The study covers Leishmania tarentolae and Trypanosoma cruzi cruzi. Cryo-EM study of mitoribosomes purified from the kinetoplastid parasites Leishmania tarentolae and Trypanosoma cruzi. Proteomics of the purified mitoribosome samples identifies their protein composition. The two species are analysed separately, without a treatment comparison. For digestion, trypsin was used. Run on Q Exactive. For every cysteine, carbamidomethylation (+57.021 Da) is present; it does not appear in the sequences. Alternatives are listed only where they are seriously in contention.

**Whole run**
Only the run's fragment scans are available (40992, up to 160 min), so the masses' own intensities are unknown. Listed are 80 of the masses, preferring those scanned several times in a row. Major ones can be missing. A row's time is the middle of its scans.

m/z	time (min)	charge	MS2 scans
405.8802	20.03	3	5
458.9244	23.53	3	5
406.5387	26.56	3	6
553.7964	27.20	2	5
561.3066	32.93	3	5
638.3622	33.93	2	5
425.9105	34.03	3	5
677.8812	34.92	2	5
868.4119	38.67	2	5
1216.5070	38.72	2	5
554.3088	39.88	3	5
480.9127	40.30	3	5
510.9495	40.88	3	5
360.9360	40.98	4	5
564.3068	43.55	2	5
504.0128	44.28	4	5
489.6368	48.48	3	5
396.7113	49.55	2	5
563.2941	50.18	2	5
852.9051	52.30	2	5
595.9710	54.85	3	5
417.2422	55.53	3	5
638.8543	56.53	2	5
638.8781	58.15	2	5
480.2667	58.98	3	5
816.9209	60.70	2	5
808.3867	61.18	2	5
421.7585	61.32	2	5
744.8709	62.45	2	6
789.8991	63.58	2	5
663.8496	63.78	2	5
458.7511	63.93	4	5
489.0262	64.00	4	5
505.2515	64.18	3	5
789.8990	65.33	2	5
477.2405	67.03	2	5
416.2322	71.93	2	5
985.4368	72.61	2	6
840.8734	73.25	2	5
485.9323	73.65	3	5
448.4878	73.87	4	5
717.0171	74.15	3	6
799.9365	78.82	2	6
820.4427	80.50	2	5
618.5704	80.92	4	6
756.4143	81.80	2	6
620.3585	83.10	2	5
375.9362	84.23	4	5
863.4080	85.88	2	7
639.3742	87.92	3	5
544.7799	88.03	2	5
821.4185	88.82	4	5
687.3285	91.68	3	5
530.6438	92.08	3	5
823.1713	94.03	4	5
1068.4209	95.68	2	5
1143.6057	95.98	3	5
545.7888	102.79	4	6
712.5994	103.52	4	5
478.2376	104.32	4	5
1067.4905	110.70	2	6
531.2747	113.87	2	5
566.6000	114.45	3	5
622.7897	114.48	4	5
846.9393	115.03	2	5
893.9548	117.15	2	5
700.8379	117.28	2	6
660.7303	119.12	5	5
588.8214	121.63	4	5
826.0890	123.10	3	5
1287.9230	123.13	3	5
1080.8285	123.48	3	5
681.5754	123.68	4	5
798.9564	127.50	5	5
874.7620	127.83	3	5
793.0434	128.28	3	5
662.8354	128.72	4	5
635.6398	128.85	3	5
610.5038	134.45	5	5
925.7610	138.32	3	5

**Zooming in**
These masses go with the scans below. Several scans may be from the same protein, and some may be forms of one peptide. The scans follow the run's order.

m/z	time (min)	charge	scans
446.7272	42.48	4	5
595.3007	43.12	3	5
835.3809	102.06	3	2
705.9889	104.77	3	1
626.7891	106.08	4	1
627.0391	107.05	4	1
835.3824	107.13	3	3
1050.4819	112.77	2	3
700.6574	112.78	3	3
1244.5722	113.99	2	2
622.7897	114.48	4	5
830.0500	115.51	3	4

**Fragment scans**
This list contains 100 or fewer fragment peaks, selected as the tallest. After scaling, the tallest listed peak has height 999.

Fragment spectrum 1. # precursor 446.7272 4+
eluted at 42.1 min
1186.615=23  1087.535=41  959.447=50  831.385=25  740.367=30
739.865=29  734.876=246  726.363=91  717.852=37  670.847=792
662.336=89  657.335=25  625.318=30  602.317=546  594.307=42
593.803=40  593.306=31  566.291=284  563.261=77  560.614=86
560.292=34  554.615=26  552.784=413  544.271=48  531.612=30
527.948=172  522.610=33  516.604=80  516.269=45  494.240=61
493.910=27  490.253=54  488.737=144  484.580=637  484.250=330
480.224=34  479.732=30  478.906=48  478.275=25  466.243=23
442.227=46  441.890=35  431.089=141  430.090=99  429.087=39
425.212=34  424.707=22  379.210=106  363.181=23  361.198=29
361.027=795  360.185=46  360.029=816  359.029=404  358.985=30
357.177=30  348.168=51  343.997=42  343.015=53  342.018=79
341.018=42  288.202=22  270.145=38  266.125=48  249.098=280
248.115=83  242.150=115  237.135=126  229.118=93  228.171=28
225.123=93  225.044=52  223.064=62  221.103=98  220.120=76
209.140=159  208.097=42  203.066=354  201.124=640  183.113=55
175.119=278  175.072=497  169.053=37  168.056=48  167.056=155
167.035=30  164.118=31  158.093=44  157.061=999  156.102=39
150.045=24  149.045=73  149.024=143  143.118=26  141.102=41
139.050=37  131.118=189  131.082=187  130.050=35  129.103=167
Shortlist: {"SDIQHVKQERDCIR": 0.99}
Ion assignments:
  175.119 y1+ +R
  288.202 y2+ +I
  563.261 y4+ +DC
  360.185 y5++ +R
  424.707 y6++ +E
  488.737 y7++ +Q
  552.784 y8++ +K
  602.317 y9++ +V
  670.847 y10++ +H
  734.876 y11++ +Q
  490.253 y11+++
  527.948 y12+++ +I
  566.291 y13+++ +D
  203.066 b2+ +SD
  158.093 y1-NH3+
  831.385 y6-NH3+
  479.732 y7-H2O++
  480.224 y7-NH3++
  1087.535 y8-NH3+
  544.271 y8-NH3++
  593.803 y9-NH3++
  726.363 y11-NH3++
  175.072 a2+
  442.227 p-H2O++++
  357.177 DIQ internal
  379.210 IQH internal
  478.275 IQHV internal
  494.240 DIQH internal
  594.307 y9-NH3++ isotope

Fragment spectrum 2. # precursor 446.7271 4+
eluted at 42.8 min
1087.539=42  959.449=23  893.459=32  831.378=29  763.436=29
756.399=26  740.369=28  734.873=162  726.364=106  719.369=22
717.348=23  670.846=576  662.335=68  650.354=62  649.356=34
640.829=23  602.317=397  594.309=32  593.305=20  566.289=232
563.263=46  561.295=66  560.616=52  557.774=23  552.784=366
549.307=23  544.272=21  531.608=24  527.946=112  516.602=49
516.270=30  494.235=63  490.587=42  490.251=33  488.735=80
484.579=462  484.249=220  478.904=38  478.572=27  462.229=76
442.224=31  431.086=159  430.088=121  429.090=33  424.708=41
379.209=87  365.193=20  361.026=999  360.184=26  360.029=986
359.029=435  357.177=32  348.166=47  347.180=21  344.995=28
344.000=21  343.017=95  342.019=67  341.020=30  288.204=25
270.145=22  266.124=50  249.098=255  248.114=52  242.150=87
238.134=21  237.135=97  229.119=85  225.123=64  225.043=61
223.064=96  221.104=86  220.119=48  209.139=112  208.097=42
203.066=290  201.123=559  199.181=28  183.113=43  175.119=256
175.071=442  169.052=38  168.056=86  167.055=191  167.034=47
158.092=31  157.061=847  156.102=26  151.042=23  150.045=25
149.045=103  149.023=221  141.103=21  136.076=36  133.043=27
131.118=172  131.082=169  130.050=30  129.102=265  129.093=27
The same precursor as scan 1. Shared peaks include that scan's y7++, y8++, y9++, y10++, y11++, y11+++, y12+++ and y13+++.
Shortlist: {"SDIQHVKQERDCIR": 0.99}
Ion assignments:
  175.119 y1+ +R
  288.204 y2+ +I
  563.263 y4+ +DC
  719.369 y5+ +R
  360.184 y5++
  424.708 y6++ +E
  488.735 y7++ +Q
  552.784 y8++ +K
  602.317 y9++ +V
  670.846 y10++ +H
  734.873 y11++ +Q
  490.251 y11+++
  527.946 y12+++ +I
  566.289 y13+++ +D
  203.066 b2+ +SD
  270.145 b7+++
  158.092 y1-NH3+
  831.378 y6-NH3+
  959.449 y7-NH3+
  1087.539 y8-NH3+
  544.272 y8-NH3++
  593.305 y9-H2O++
  726.364 y11-NH3++
  175.071 a2+
  442.224 p-H2O++++
  357.177 DIQ internal
  365.193 QHV internal
  379.209 IQH internal
  494.235 DIQH internal
  133.043 C(cam) immonium
  490.587 y11+++ isotope

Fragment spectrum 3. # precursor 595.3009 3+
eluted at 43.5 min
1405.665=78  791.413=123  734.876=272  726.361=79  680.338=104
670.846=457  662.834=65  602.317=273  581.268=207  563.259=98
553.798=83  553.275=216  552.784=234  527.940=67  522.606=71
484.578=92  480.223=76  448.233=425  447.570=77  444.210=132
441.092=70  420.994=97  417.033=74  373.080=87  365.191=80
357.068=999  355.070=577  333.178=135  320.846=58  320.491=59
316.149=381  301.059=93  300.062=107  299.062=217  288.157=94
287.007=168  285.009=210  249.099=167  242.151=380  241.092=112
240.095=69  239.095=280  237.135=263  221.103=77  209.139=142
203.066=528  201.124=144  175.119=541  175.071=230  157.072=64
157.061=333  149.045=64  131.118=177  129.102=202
The same neutral mass as scan 1, at another charge. Shared peaks include scan 1's b2+, y1+, y4+, y8++, y9++, y10++ and y11++.
Shortlist: {"SDIQHVKQERDCIR": 0.99}
Ion assignments:
  175.119 y1+ +R
  448.233 y3+ +CI
  563.259 y4+ +D
  552.784 y8++
  602.317 y9++ +V
  670.846 y10++ +H
  734.876 y11++ +Q
  791.413 y12++ +I
  203.066 b2+ +SD
  316.149 b3+ +I
  444.210 b4+ +Q
  581.268 b5+ +H
  680.338 b6+ +V
  480.223 y7-NH3++
  726.361 y11-NH3++
  175.071 a2+
  288.157 a3+
  553.275 a5+
  209.139 HV-CO internal
  237.135 HV internal
  242.151 IQ internal
  365.191 QHV internal

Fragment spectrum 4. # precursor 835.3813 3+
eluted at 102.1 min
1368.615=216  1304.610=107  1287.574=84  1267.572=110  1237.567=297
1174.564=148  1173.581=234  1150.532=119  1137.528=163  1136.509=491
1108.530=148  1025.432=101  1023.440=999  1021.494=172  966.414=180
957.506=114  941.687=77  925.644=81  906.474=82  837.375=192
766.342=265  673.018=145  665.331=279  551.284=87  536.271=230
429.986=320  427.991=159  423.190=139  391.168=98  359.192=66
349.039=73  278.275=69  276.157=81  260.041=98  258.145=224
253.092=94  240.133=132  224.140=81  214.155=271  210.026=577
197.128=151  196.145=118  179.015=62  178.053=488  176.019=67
Shortlist: {"MREFMAAEGIMSEDQLNKM(ox)EK": 0.99}
Ion assignments:
  276.157 y2+ +EK
  423.190 y3+ +M(ox)
  551.284 y4+ +K
  665.331 y5+ +N
  906.474 y7+ +QL
  1021.494 y8+ +D
  1150.532 y9+ +E
  1237.567 y10+ +S
  1368.615 y11+ +M
  766.342 b6+
  837.375 b7+ +A
  966.414 b8+ +E
  1023.440 b9+ +G
  1136.509 b10+ +I
  1267.572 b11+ +M
  258.145 y2-H2O+
  359.192 y3-CH4SO+
  957.506 y8-CH4SO+
  1173.581 y10-CH4SO+
  1304.610 y11-CH4SO+
  1108.530 a10+

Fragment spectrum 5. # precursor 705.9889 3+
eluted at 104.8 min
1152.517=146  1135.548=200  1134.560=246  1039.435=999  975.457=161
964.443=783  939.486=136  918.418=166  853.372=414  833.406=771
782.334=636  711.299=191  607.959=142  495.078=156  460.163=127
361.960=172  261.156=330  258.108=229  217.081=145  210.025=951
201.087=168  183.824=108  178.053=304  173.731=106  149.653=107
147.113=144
Shortlist: {"M(ox)REFMAAEGIMSEDQLNK": 0.65, "MREFM(ox)AAEGIMSEDQLNK": 0.35}
Ion assignments for the leading candidate:
  147.113 y1+ +K
  261.156 y2+ +N
  833.406 y7+
  964.443 y8+ +M
  1134.560 y10+ +GI
  711.299 b5+
  782.334 b6+ +A
  853.372 b7+ +A
  1039.435 b9+ +EG
  1152.517 b10+ +I
  918.418 b8-CH4SO+
  201.087 AE internal
  217.081 SE internal
  258.108 AEG internal

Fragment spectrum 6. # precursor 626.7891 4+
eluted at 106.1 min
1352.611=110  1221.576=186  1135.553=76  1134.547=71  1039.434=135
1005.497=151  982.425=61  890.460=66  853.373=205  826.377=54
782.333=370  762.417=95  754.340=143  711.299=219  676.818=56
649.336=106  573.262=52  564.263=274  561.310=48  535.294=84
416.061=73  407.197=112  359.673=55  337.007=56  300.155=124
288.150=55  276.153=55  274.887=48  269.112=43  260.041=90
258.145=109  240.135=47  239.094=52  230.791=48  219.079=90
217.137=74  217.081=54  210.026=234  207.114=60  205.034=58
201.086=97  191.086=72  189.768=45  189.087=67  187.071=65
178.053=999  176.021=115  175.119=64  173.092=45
Shortlist: {"MREFM(ox)AAEGIMSEDQLNKMEK": 0.98}
Ion assignments:
  276.153 y2+ +EK
  407.197 y3+ +M
  535.294 y4+ +K
  649.336 y5+ +N
  762.417 y6+ +L
  890.460 y7+ +Q
  1005.497 y8+ +D
  1134.547 y9+ +E
  1221.576 y10+ +S
  1352.611 y11+ +M
  676.818 y11++
  826.377 y14++ +EGI
  288.150 b2+ +MR
  564.263 b4+ +EF
  711.299 b5+ +M(ox)
  782.333 b6+ +A
  853.373 b7+ +A
  982.425 b8+ +E
  1039.434 b9+ +G
  258.145 y2-H2O+
  754.340 a6+
  173.092 AE-CO internal
  187.071 EG internal
  189.087 SE-CO internal
  191.086 M(ox)A-CO internal
  201.086 AE internal
  217.081 SE internal
  219.079 M(ox)A internal
  300.155 EGI internal
  1135.553 y9+ isotope

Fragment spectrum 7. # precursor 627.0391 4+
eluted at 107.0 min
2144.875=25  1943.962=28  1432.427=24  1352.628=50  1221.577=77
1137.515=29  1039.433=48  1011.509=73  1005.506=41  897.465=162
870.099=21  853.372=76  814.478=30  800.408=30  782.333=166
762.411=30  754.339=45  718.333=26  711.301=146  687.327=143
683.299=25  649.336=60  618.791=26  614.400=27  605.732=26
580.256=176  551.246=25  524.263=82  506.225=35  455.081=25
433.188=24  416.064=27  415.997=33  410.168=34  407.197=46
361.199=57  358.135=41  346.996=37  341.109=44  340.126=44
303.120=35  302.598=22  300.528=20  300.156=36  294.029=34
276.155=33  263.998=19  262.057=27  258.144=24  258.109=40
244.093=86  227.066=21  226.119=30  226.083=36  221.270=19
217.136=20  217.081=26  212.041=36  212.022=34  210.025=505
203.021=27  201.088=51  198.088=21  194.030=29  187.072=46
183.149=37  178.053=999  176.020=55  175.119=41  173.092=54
Shortlist: {"M(ox)REFMAAEGIMSEDQLNKMEK as its M+1 isotope": 0.99}
Ion assignments:
  276.155 y2+ +EK
  407.197 y3+ +M
  649.336 y5+ +NK
  762.411 y6+ +L
  1005.506 y8+ +DQ
  1221.577 y10+ +SE
  1352.628 y11+ +M
  433.188 b3+ +M(ox)RE
  580.256 b4+ +F
  711.301 b5+ +M
  782.333 b6+ +A
  853.372 b7+ +A
  1039.433 b9+ +EG
  258.144 y2-H2O+
  718.333 b6-CH4SO+
  683.299 a5+
  754.339 a6+
  258.109 AEG internal
  300.156 EGI internal

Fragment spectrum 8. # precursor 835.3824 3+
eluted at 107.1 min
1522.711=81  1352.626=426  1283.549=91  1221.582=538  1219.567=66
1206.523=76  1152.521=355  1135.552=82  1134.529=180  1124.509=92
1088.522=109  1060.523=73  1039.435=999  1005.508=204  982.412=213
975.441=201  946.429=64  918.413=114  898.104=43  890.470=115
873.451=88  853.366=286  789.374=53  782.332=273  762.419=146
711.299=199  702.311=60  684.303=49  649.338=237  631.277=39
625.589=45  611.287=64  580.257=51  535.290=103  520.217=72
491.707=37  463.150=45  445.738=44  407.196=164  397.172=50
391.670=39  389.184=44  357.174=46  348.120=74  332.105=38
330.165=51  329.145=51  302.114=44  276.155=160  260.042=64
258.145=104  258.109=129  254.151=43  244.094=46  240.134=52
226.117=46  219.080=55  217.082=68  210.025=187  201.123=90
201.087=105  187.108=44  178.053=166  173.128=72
The same neutral mass as scan 6, in a different charge state. A modification may sit on another residue here, which would move the fragments between the two sites. Recurring here: that scan's y4+, y5+, y6+, y7+, y8+, y9+, y10+ and y11+.
Shortlist: {"M(ox)REFMAAEGIMSEDQLNKMEK": 0.90, "MREFM(ox)AAEGIMSEDQLNKMEK": 0.05}
Ion assignments for the leading candidate:
  276.155 y2+ +EK
  407.196 y3+ +M
  535.290 y4+ +K
  649.338 y5+ +N
  762.419 y6+ +L
  890.470 y7+ +Q
  445.738 y7++
  1005.508 y8+ +D
  1134.529 y9+ +E
  1221.582 y10+ +S
  611.287 y10++
  1352.626 y11+ +M
  1522.711 y13+ +GI
  580.257 b4+
  711.299 b5+ +M
  782.332 b6+ +A
  391.670 b6++
  853.366 b7+ +A
  982.412 b8+ +E
  491.707 b8++
  1039.435 b9+ +G
  520.217 b9++
  1152.521 b10+ +I
  1283.549 b11+ +M
  258.145 y2-H2O+
  389.184 y3-H2O+
  873.451 y7-NH3+
  789.374 b7-CH4SO+
  918.413 b8-CH4SO+
  975.441 b9-CH4SO+
  1088.522 b10-CH4SO+
  1219.567 b11-CH4SO+
  201.087 AE internal
  217.082 SE internal
  219.080 MS internal
  244.094 DQ internal
  258.109 AEG internal
  329.145 AAEG internal
  348.120 MSE internal
  357.174 DQL internal
  463.150 MSED internal

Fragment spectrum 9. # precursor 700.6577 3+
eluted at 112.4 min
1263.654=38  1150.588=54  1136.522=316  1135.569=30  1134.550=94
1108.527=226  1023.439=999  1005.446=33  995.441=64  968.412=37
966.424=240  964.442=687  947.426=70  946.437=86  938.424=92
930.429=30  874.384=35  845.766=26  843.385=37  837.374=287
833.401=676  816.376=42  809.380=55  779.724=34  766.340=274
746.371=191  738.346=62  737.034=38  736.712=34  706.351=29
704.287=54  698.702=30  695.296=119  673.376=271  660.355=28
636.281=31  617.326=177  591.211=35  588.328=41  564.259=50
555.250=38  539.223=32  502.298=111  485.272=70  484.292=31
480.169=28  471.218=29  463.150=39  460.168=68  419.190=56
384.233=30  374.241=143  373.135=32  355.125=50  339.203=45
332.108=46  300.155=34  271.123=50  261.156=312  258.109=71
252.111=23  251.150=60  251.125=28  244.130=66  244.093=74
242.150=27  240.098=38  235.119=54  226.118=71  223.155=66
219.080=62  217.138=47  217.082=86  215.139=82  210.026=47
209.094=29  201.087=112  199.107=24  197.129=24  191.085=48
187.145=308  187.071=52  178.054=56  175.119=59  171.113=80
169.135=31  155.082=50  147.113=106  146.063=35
Compared with scan 4, this peptide measures about 404.17 Da lighter. Recurring here: that scan's b6+, b7+, b8+, b9+ and b10+. Moved by the same mass: scan 4's y4+ to 147.113 (y1+ here), y5+ to 261.156 (y2+ here), y7+ to 502.298 (y4+ here), y8+ to 617.326 (y5+ here), y9+ to 746.371 (y6+ here).
Shortlist: {"MREFMAAEGIMSEDQLNK": 0.99}
Ion assignments:
  147.113 y1+ +K
  261.156 y2+ +N
  374.241 y3+ +L
  502.298 y4+ +Q
  617.326 y5+ +D
  746.371 y6+ +E
  833.401 y7+ +S
  964.442 y8+ +M
  1134.550 y10+ +GI
  564.259 b4+
  695.296 b5+ +M
  766.340 b6+ +A
  837.374 b7+ +A
  419.190 b7++
  966.424 b8+ +E
  1023.439 b9+ +G
  1136.522 b10+ +I
  244.130 y2-NH3+
  484.292 y4-H2O+
  485.272 y4-NH3+
  816.376 y7-NH3+
  946.437 y8-H2O+
  947.426 y8-NH3+
  271.123 b2-NH3+
  738.346 a6+
  809.380 a7+
  938.424 a8+
  995.441 a9+
  1108.527 a10+
  171.113 GI internal
  187.071 EG internal
  191.085 MS-CO internal
  201.087 AE internal
  217.082 SE internal
  219.080 MS internal
  240.098 AEG-H2O internal
  242.150 QL internal
  244.093 DQ internal
  258.109 AEG internal
  300.155 EGI internal
  332.108 SED internal
  355.125 EDQ-H2O internal
  373.135 EDQ internal
  460.168 SEDQ internal
  463.150 MSED internal
  471.218 DQLN internal

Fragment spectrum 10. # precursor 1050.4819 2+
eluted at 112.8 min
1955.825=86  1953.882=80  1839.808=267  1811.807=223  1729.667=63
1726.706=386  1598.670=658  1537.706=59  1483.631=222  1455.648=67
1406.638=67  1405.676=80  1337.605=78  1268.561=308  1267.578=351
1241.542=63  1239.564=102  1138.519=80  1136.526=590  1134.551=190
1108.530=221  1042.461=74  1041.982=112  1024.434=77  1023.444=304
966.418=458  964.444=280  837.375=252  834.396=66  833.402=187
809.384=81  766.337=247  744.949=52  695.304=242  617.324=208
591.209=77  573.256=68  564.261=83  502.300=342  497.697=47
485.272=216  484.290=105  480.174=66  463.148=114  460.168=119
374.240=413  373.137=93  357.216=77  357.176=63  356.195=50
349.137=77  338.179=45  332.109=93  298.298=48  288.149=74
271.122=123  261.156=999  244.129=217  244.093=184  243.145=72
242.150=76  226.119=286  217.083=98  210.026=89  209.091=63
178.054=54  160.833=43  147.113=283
The same neutral mass as scan 9, at another charge and at about the same time. Recurring here: that scan's y1+, y2+, y3+, y4+, y5+, y7+, y8+ and y10+.
Shortlist: {"MREFMAAEGIMSEDQLNK": 0.99}
Ion assignments:
  147.113 y1+ +K
  261.156 y2+ +N
  374.240 y3+ +L
  502.300 y4+ +Q
  617.324 y5+ +D
  833.402 y7+ +SE
  964.444 y8+ +M
  1134.551 y10+ +GI
  1405.676 y13+ +AAE
  288.149 b2+ +MR
  564.261 b4+ +EF
  695.304 b5+ +M
  766.337 b6+ +A
  837.375 b7+ +A
  966.418 b8+ +E
  1023.444 b9+ +G
  1136.526 b10+ +I
  1267.578 b11+ +M
  1483.631 b13+ +SE
  1598.670 b14+ +D
  1839.808 b16+ +QL
  243.145 y2-H2O+
  244.129 y2-NH3+
  357.216 y3-NH3+
  484.290 y4-H2O+
  485.272 y4-NH3+
  271.122 b2-NH3+
  809.384 a7+
  1108.530 a10+
  1239.564 a11+
  1455.648 a13+
  1811.807 a16+
  1041.982 p-NH3++
  217.083 SE internal
  242.150 QL internal
  244.093 DQ internal
  332.109 SED internal
  356.195 QLN internal
  357.176 DQL internal
  373.137 EDQ internal
  460.168 SEDQ internal
  463.148 MSED internal

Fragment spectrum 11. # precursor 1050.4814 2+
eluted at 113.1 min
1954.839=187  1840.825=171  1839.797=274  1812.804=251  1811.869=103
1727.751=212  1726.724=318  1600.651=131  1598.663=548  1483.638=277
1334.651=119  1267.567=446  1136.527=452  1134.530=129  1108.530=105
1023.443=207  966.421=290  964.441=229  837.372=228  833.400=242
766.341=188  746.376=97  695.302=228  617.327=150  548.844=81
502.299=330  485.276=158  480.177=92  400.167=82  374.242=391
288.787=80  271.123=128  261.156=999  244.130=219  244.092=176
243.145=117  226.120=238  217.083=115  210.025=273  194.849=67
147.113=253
Same precursor as scan 10 and at about the same time. Recurring here: scan 10's y1+, y2+, y3+, y4+, y5+, y7+, y8+ and y10+.
Shortlist: {"MREFMAAEGIMSEDQLNK": 0.99}
Ion assignments:
  147.113 y1+ +K
  261.156 y2+ +N
  374.242 y3+ +L
  502.299 y4+ +Q
  617.327 y5+ +D
  746.376 y6+ +E
  833.400 y7+ +S
  964.441 y8+ +M
  1134.530 y10+ +GI
  1812.804 y16+
  695.302 b5+
  766.341 b6+ +A
  837.372 b7+ +A
  966.421 b8+ +E
  1023.443 b9+ +G
  1136.527 b10+ +I
  1267.567 b11+ +M
  1483.638 b13+ +SE
  1598.663 b14+ +D
  1726.724 b15+ +Q
  1839.797 b16+ +L
  243.145 y2-H2O+
  244.130 y2-NH3+
  485.276 y4-NH3+
  271.123 b2-NH3+
  400.167 b3-NH3+
  1108.530 a10+
  217.083 SE internal
  244.092 DQ internal

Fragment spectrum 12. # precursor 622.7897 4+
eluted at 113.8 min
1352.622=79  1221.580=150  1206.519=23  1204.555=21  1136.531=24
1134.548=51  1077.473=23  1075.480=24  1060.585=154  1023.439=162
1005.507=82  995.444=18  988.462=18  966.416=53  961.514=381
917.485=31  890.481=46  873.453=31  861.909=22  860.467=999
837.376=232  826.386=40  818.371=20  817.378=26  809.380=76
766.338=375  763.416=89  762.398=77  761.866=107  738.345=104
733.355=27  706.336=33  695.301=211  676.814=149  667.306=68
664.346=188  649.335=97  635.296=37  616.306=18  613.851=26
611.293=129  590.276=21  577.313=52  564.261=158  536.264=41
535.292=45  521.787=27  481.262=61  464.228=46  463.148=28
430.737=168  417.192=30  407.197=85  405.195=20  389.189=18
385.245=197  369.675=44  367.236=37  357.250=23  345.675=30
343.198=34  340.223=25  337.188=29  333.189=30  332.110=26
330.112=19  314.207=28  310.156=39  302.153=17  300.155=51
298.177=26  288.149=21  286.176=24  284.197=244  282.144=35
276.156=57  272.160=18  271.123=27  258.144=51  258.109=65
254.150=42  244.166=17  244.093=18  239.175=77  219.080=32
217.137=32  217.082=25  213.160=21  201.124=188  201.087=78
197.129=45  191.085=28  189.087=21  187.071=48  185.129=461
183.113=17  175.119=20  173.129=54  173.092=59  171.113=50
Against scan 4, the neutral mass is about 15.99 Da lighter. Recurring here: that scan's b6+, b7+, b8+, b9+, b10+ and y2+. Moved by the same mass: scan 4's y3+ to 407.197, y4+ to 535.292, y5+ to 649.335, y7+ to 890.481, y8+ to 1005.507.
Shortlist: {"MREFMAAEGIMSEDQLNKMEK": 0.99}
Ion assignments:
  276.156 y2+ +EK
  407.197 y3+ +M
  535.292 y4+ +K
  649.335 y5+ +N
  890.481 y7+ +QL
  1005.507 y8+ +D
  1134.548 y9+ +E
  1221.580 y10+ +S
  611.293 y10++
  1352.622 y11+ +M
  676.814 y11++
  733.355 y12++ +I
  761.866 y13++ +G
  826.386 y14++ +E
  861.909 y15++ +A
  288.149 b2+ +MR
  417.192 b3+ +E
  564.261 b4+ +F
  695.301 b5+ +M
  766.338 b6+ +A
  837.376 b7+ +A
  966.416 b8+ +E
  1023.439 b9+ +G
  1136.531 b10+ +I
  258.144 y2-H2O+
  389.189 y3-H2O+
  873.453 y7-NH3+
  1204.555 y10-NH3+
  817.378 y14-H2O++
  271.123 b2-NH3+
  536.264 a4+
  667.306 a5+
  738.345 a6+
  809.380 a7+
  995.444 a9+
  258.109 AEG internal
  282.144 EGI-H2O internal
  300.155 EGI internal
  302.153 GIM internal
  332.110 SED internal
  463.148 MSED internal
Probably co-isolated: ALVTPVSLMSAR (2+, m/z 622.86): y1+ 175.119, b2+ 185.129, b3+ 284.197, y3+ 333.189, b4+ 385.245, y4+ 464.228, y5+ 577.313, y6+ 664.346, y7+ 763.416, y8+ 860.467, y9+ 961.514, y10+ 1060.585

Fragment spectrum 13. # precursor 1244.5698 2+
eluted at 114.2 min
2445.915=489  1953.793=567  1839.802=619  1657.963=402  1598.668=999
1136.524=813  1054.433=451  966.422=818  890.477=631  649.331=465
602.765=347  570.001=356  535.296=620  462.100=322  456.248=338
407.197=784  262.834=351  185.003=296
The same neutral mass as scan 12, at another charge and at about the same time. Recurring here: that scan's b8+, b10+, y3+, y4+, y5+ and y7+.
Shortlist: {"MREFMAAEGIMSEDQLNKMEK": 0.90}
Ion assignments:
  407.197 y3+ +MEK
  535.296 y4+ +K
  649.331 y5+ +N
  890.477 y7+ +QL
  966.422 b8+
  1136.524 b10+ +GI
  1598.668 b14+
  1839.802 b16+ +QL

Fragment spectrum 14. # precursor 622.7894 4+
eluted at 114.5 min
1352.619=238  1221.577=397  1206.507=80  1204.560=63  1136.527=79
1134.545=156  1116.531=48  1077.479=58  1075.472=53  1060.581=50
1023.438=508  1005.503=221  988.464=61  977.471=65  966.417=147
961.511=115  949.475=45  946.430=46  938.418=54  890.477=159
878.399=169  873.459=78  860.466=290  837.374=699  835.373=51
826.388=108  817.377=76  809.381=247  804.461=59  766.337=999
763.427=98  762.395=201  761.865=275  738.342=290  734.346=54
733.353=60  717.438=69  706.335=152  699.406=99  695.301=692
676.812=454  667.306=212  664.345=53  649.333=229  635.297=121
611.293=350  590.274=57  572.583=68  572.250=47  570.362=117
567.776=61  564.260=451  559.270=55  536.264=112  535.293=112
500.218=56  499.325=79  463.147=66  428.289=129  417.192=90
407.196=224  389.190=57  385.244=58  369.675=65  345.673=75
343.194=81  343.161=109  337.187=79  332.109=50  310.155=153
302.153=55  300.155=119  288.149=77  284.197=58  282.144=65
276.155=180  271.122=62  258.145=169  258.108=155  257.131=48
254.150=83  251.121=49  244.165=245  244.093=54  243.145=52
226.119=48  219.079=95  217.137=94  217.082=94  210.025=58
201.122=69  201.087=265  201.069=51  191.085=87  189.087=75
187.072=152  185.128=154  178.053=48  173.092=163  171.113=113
Same precursor as scan 12. Shared peaks include scan 12's y9+, y10+, y10++, y11+, y11++, y12++, y13++ and y14++.
Shortlist: {"MREFMAAEGIMSEDQLNKMEK": 0.99}
Ion assignments:
  276.155 y2+ +EK
  407.196 y3+ +M
  535.293 y4+ +K
  649.333 y5+ +N
  890.477 y7+ +QL
  1005.503 y8+ +D
  1134.545 y9+ +E
  567.776 y9++
  1221.577 y10+ +S
  611.293 y10++
  1352.619 y11+ +M
  676.812 y11++
  733.353 y12++ +I
  761.865 y13++ +G
  826.388 y14++ +E
  288.149 b2+ +MR
  417.192 b3+ +E
  564.260 b4+ +F
  695.301 b5+ +M
  766.337 b6+ +A
  837.374 b7+ +A
  966.417 b8+ +E
  1023.438 b9+ +G
  1136.527 b10+ +I
  258.145 y2-H2O+
  1116.531 y9-H2O+
  1204.560 y10-NH3+
  817.377 y14-H2O++
  271.122 b2-NH3+
  536.264 a4+
  667.306 a5+
  738.342 a6+
  809.381 a7+
  938.418 a8+
  171.113 GI internal
  173.092 AE-CO internal
  187.072 EG internal
  189.087 SE-CO internal
  191.085 MS-CO internal
  201.069 MS-H2O internal
  201.087 AE internal
  217.082 SE internal
  219.079 MS internal
  243.145 NK internal
  244.093 DQ internal
  258.108 AEG internal
  282.144 EGI-H2O internal
  300.155 EGI internal
  302.153 GIM internal
  332.109 SED internal
  463.147 MSED internal

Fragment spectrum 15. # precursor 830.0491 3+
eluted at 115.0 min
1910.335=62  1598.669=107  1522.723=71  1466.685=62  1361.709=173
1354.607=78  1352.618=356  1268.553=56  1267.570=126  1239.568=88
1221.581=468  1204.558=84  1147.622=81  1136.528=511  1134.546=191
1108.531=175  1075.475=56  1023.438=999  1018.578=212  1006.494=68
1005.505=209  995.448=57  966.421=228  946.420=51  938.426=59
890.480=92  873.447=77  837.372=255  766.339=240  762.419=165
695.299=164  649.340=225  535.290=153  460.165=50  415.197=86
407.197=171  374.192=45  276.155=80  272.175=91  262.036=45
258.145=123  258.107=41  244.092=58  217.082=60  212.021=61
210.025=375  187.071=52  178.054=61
The same neutral mass as scan 13, at another charge. The peaks in common include that scan's b8+, b10+, b14+, y3+, y4+, y5+ and y7+.
Shortlist: {"MREFMAAEGIMSEDQLNKMEK": 0.99}
Ion assignments:
  276.155 y2+ +EK
  407.197 y3+ +M
  535.290 y4+ +K
  649.340 y5+ +N
  762.419 y6+ +L
  890.480 y7+ +Q
  1005.505 y8+ +D
  1134.546 y9+ +E
  1221.581 y10+ +S
  1352.618 y11+ +M
  1522.723 y13+ +GI
  695.299 b5+
  766.339 b6+ +A
  837.372 b7+ +A
  966.421 b8+ +E
  1023.438 b9+ +G
  1136.528 b10+ +I
  1267.570 b11+ +M
  1354.607 b12+ +S
  1598.669 b14+ +ED
  258.145 y2-H2O+
  873.447 y7-NH3+
  1204.558 y10-NH3+
  938.426 a8+
  995.448 a9+
  1108.531 a10+
  1239.568 a11+
  187.071 EG internal
  217.082 SE internal
  244.092 DQ internal
  258.107 AEG internal
  460.165 SEDQ internal

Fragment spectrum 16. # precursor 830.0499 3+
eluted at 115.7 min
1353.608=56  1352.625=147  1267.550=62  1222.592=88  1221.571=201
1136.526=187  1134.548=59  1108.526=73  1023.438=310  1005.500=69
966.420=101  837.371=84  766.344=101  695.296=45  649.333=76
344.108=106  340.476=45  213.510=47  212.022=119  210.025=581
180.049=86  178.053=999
Same neutral mass as scan 14, in a different charge state. Shared peaks include scan 14's b8+, b9+, b10+, y5+, y8+, y9+, y10+ and y11+.
Shortlist: {"MREFMAAEGIMSEDQLNKMEK": 0.99}
Ion assignments:
  649.333 y5+
  1005.500 y8+ +DQL
  1134.548 y9+ +E
  1221.571 y10+ +S
  1352.625 y11+ +M
  695.296 b5+
  766.344 b6+ +A
  837.371 b7+ +A
  966.420 b8+ +E
  1023.438 b9+ +G
  1136.526 b10+ +I
  1267.550 b11+ +M
  1108.526 a10+

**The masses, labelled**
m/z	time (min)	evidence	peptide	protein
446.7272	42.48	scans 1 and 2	SDIQHVKQERDCIR	pyruvate dehydrogenase (acetyl-transferring) (A0A640KF87)
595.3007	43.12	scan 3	SDIQHVKQERDCIR	pyruvate dehydrogenase (acetyl-transferring) (A0A640KF87)
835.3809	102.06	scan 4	MREFMAAEGIMSEDQLNKM(ox)EK	pyruvate dehydrogenase (acetyl-transferring) (A0A640KF87)
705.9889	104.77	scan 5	M(ox)REFMAAEGIMSEDQLNK (site uncertain)	pyruvate dehydrogenase (acetyl-transferring) (A0A640KF87)
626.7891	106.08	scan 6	MREFM(ox)AAEGIMSEDQLNKMEK	pyruvate dehydrogenase (acetyl-transferring) (A0A640KF87)
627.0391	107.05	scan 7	M(ox)REFMAAEGIMSEDQLNKMEK as its M+1 isotope	pyruvate dehydrogenase (acetyl-transferring) (A0A640KF87)
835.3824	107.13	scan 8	M(ox)REFMAAEGIMSEDQLNKMEK (site uncertain)	pyruvate dehydrogenase (acetyl-transferring) (A0A640KF87)
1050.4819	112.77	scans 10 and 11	MREFMAAEGIMSEDQLNK	pyruvate dehydrogenase (acetyl-transferring) (A0A640KF87)
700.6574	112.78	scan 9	MREFMAAEGIMSEDQLNK	pyruvate dehydrogenase (acetyl-transferring) (A0A640KF87)
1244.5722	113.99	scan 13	MREFMAAEGIMSEDQLNKMEK	pyruvate dehydrogenase (acetyl-transferring) (A0A640KF87)
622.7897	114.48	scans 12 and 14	MREFMAAEGIMSEDQLNKMEK	pyruvate dehydrogenase (acetyl-transferring) (A0A640KF87)
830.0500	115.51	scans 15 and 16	MREFMAAEGIMSEDQLNKMEK	pyruvate dehydrogenase (acetyl-transferring) (A0A640KF87)

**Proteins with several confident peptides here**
- Scans 1, 2, 3, 4, 5, 6, 7, 8, 9, 10, 11, 12, 13, 14, 15 and 16: 3 peptides of pyruvate dehydrogenase (acetyl-transferring) (LtaPh_1813400, A0A640KF87). These scans cover residues 296-309 and 311-331 of its 378 residues.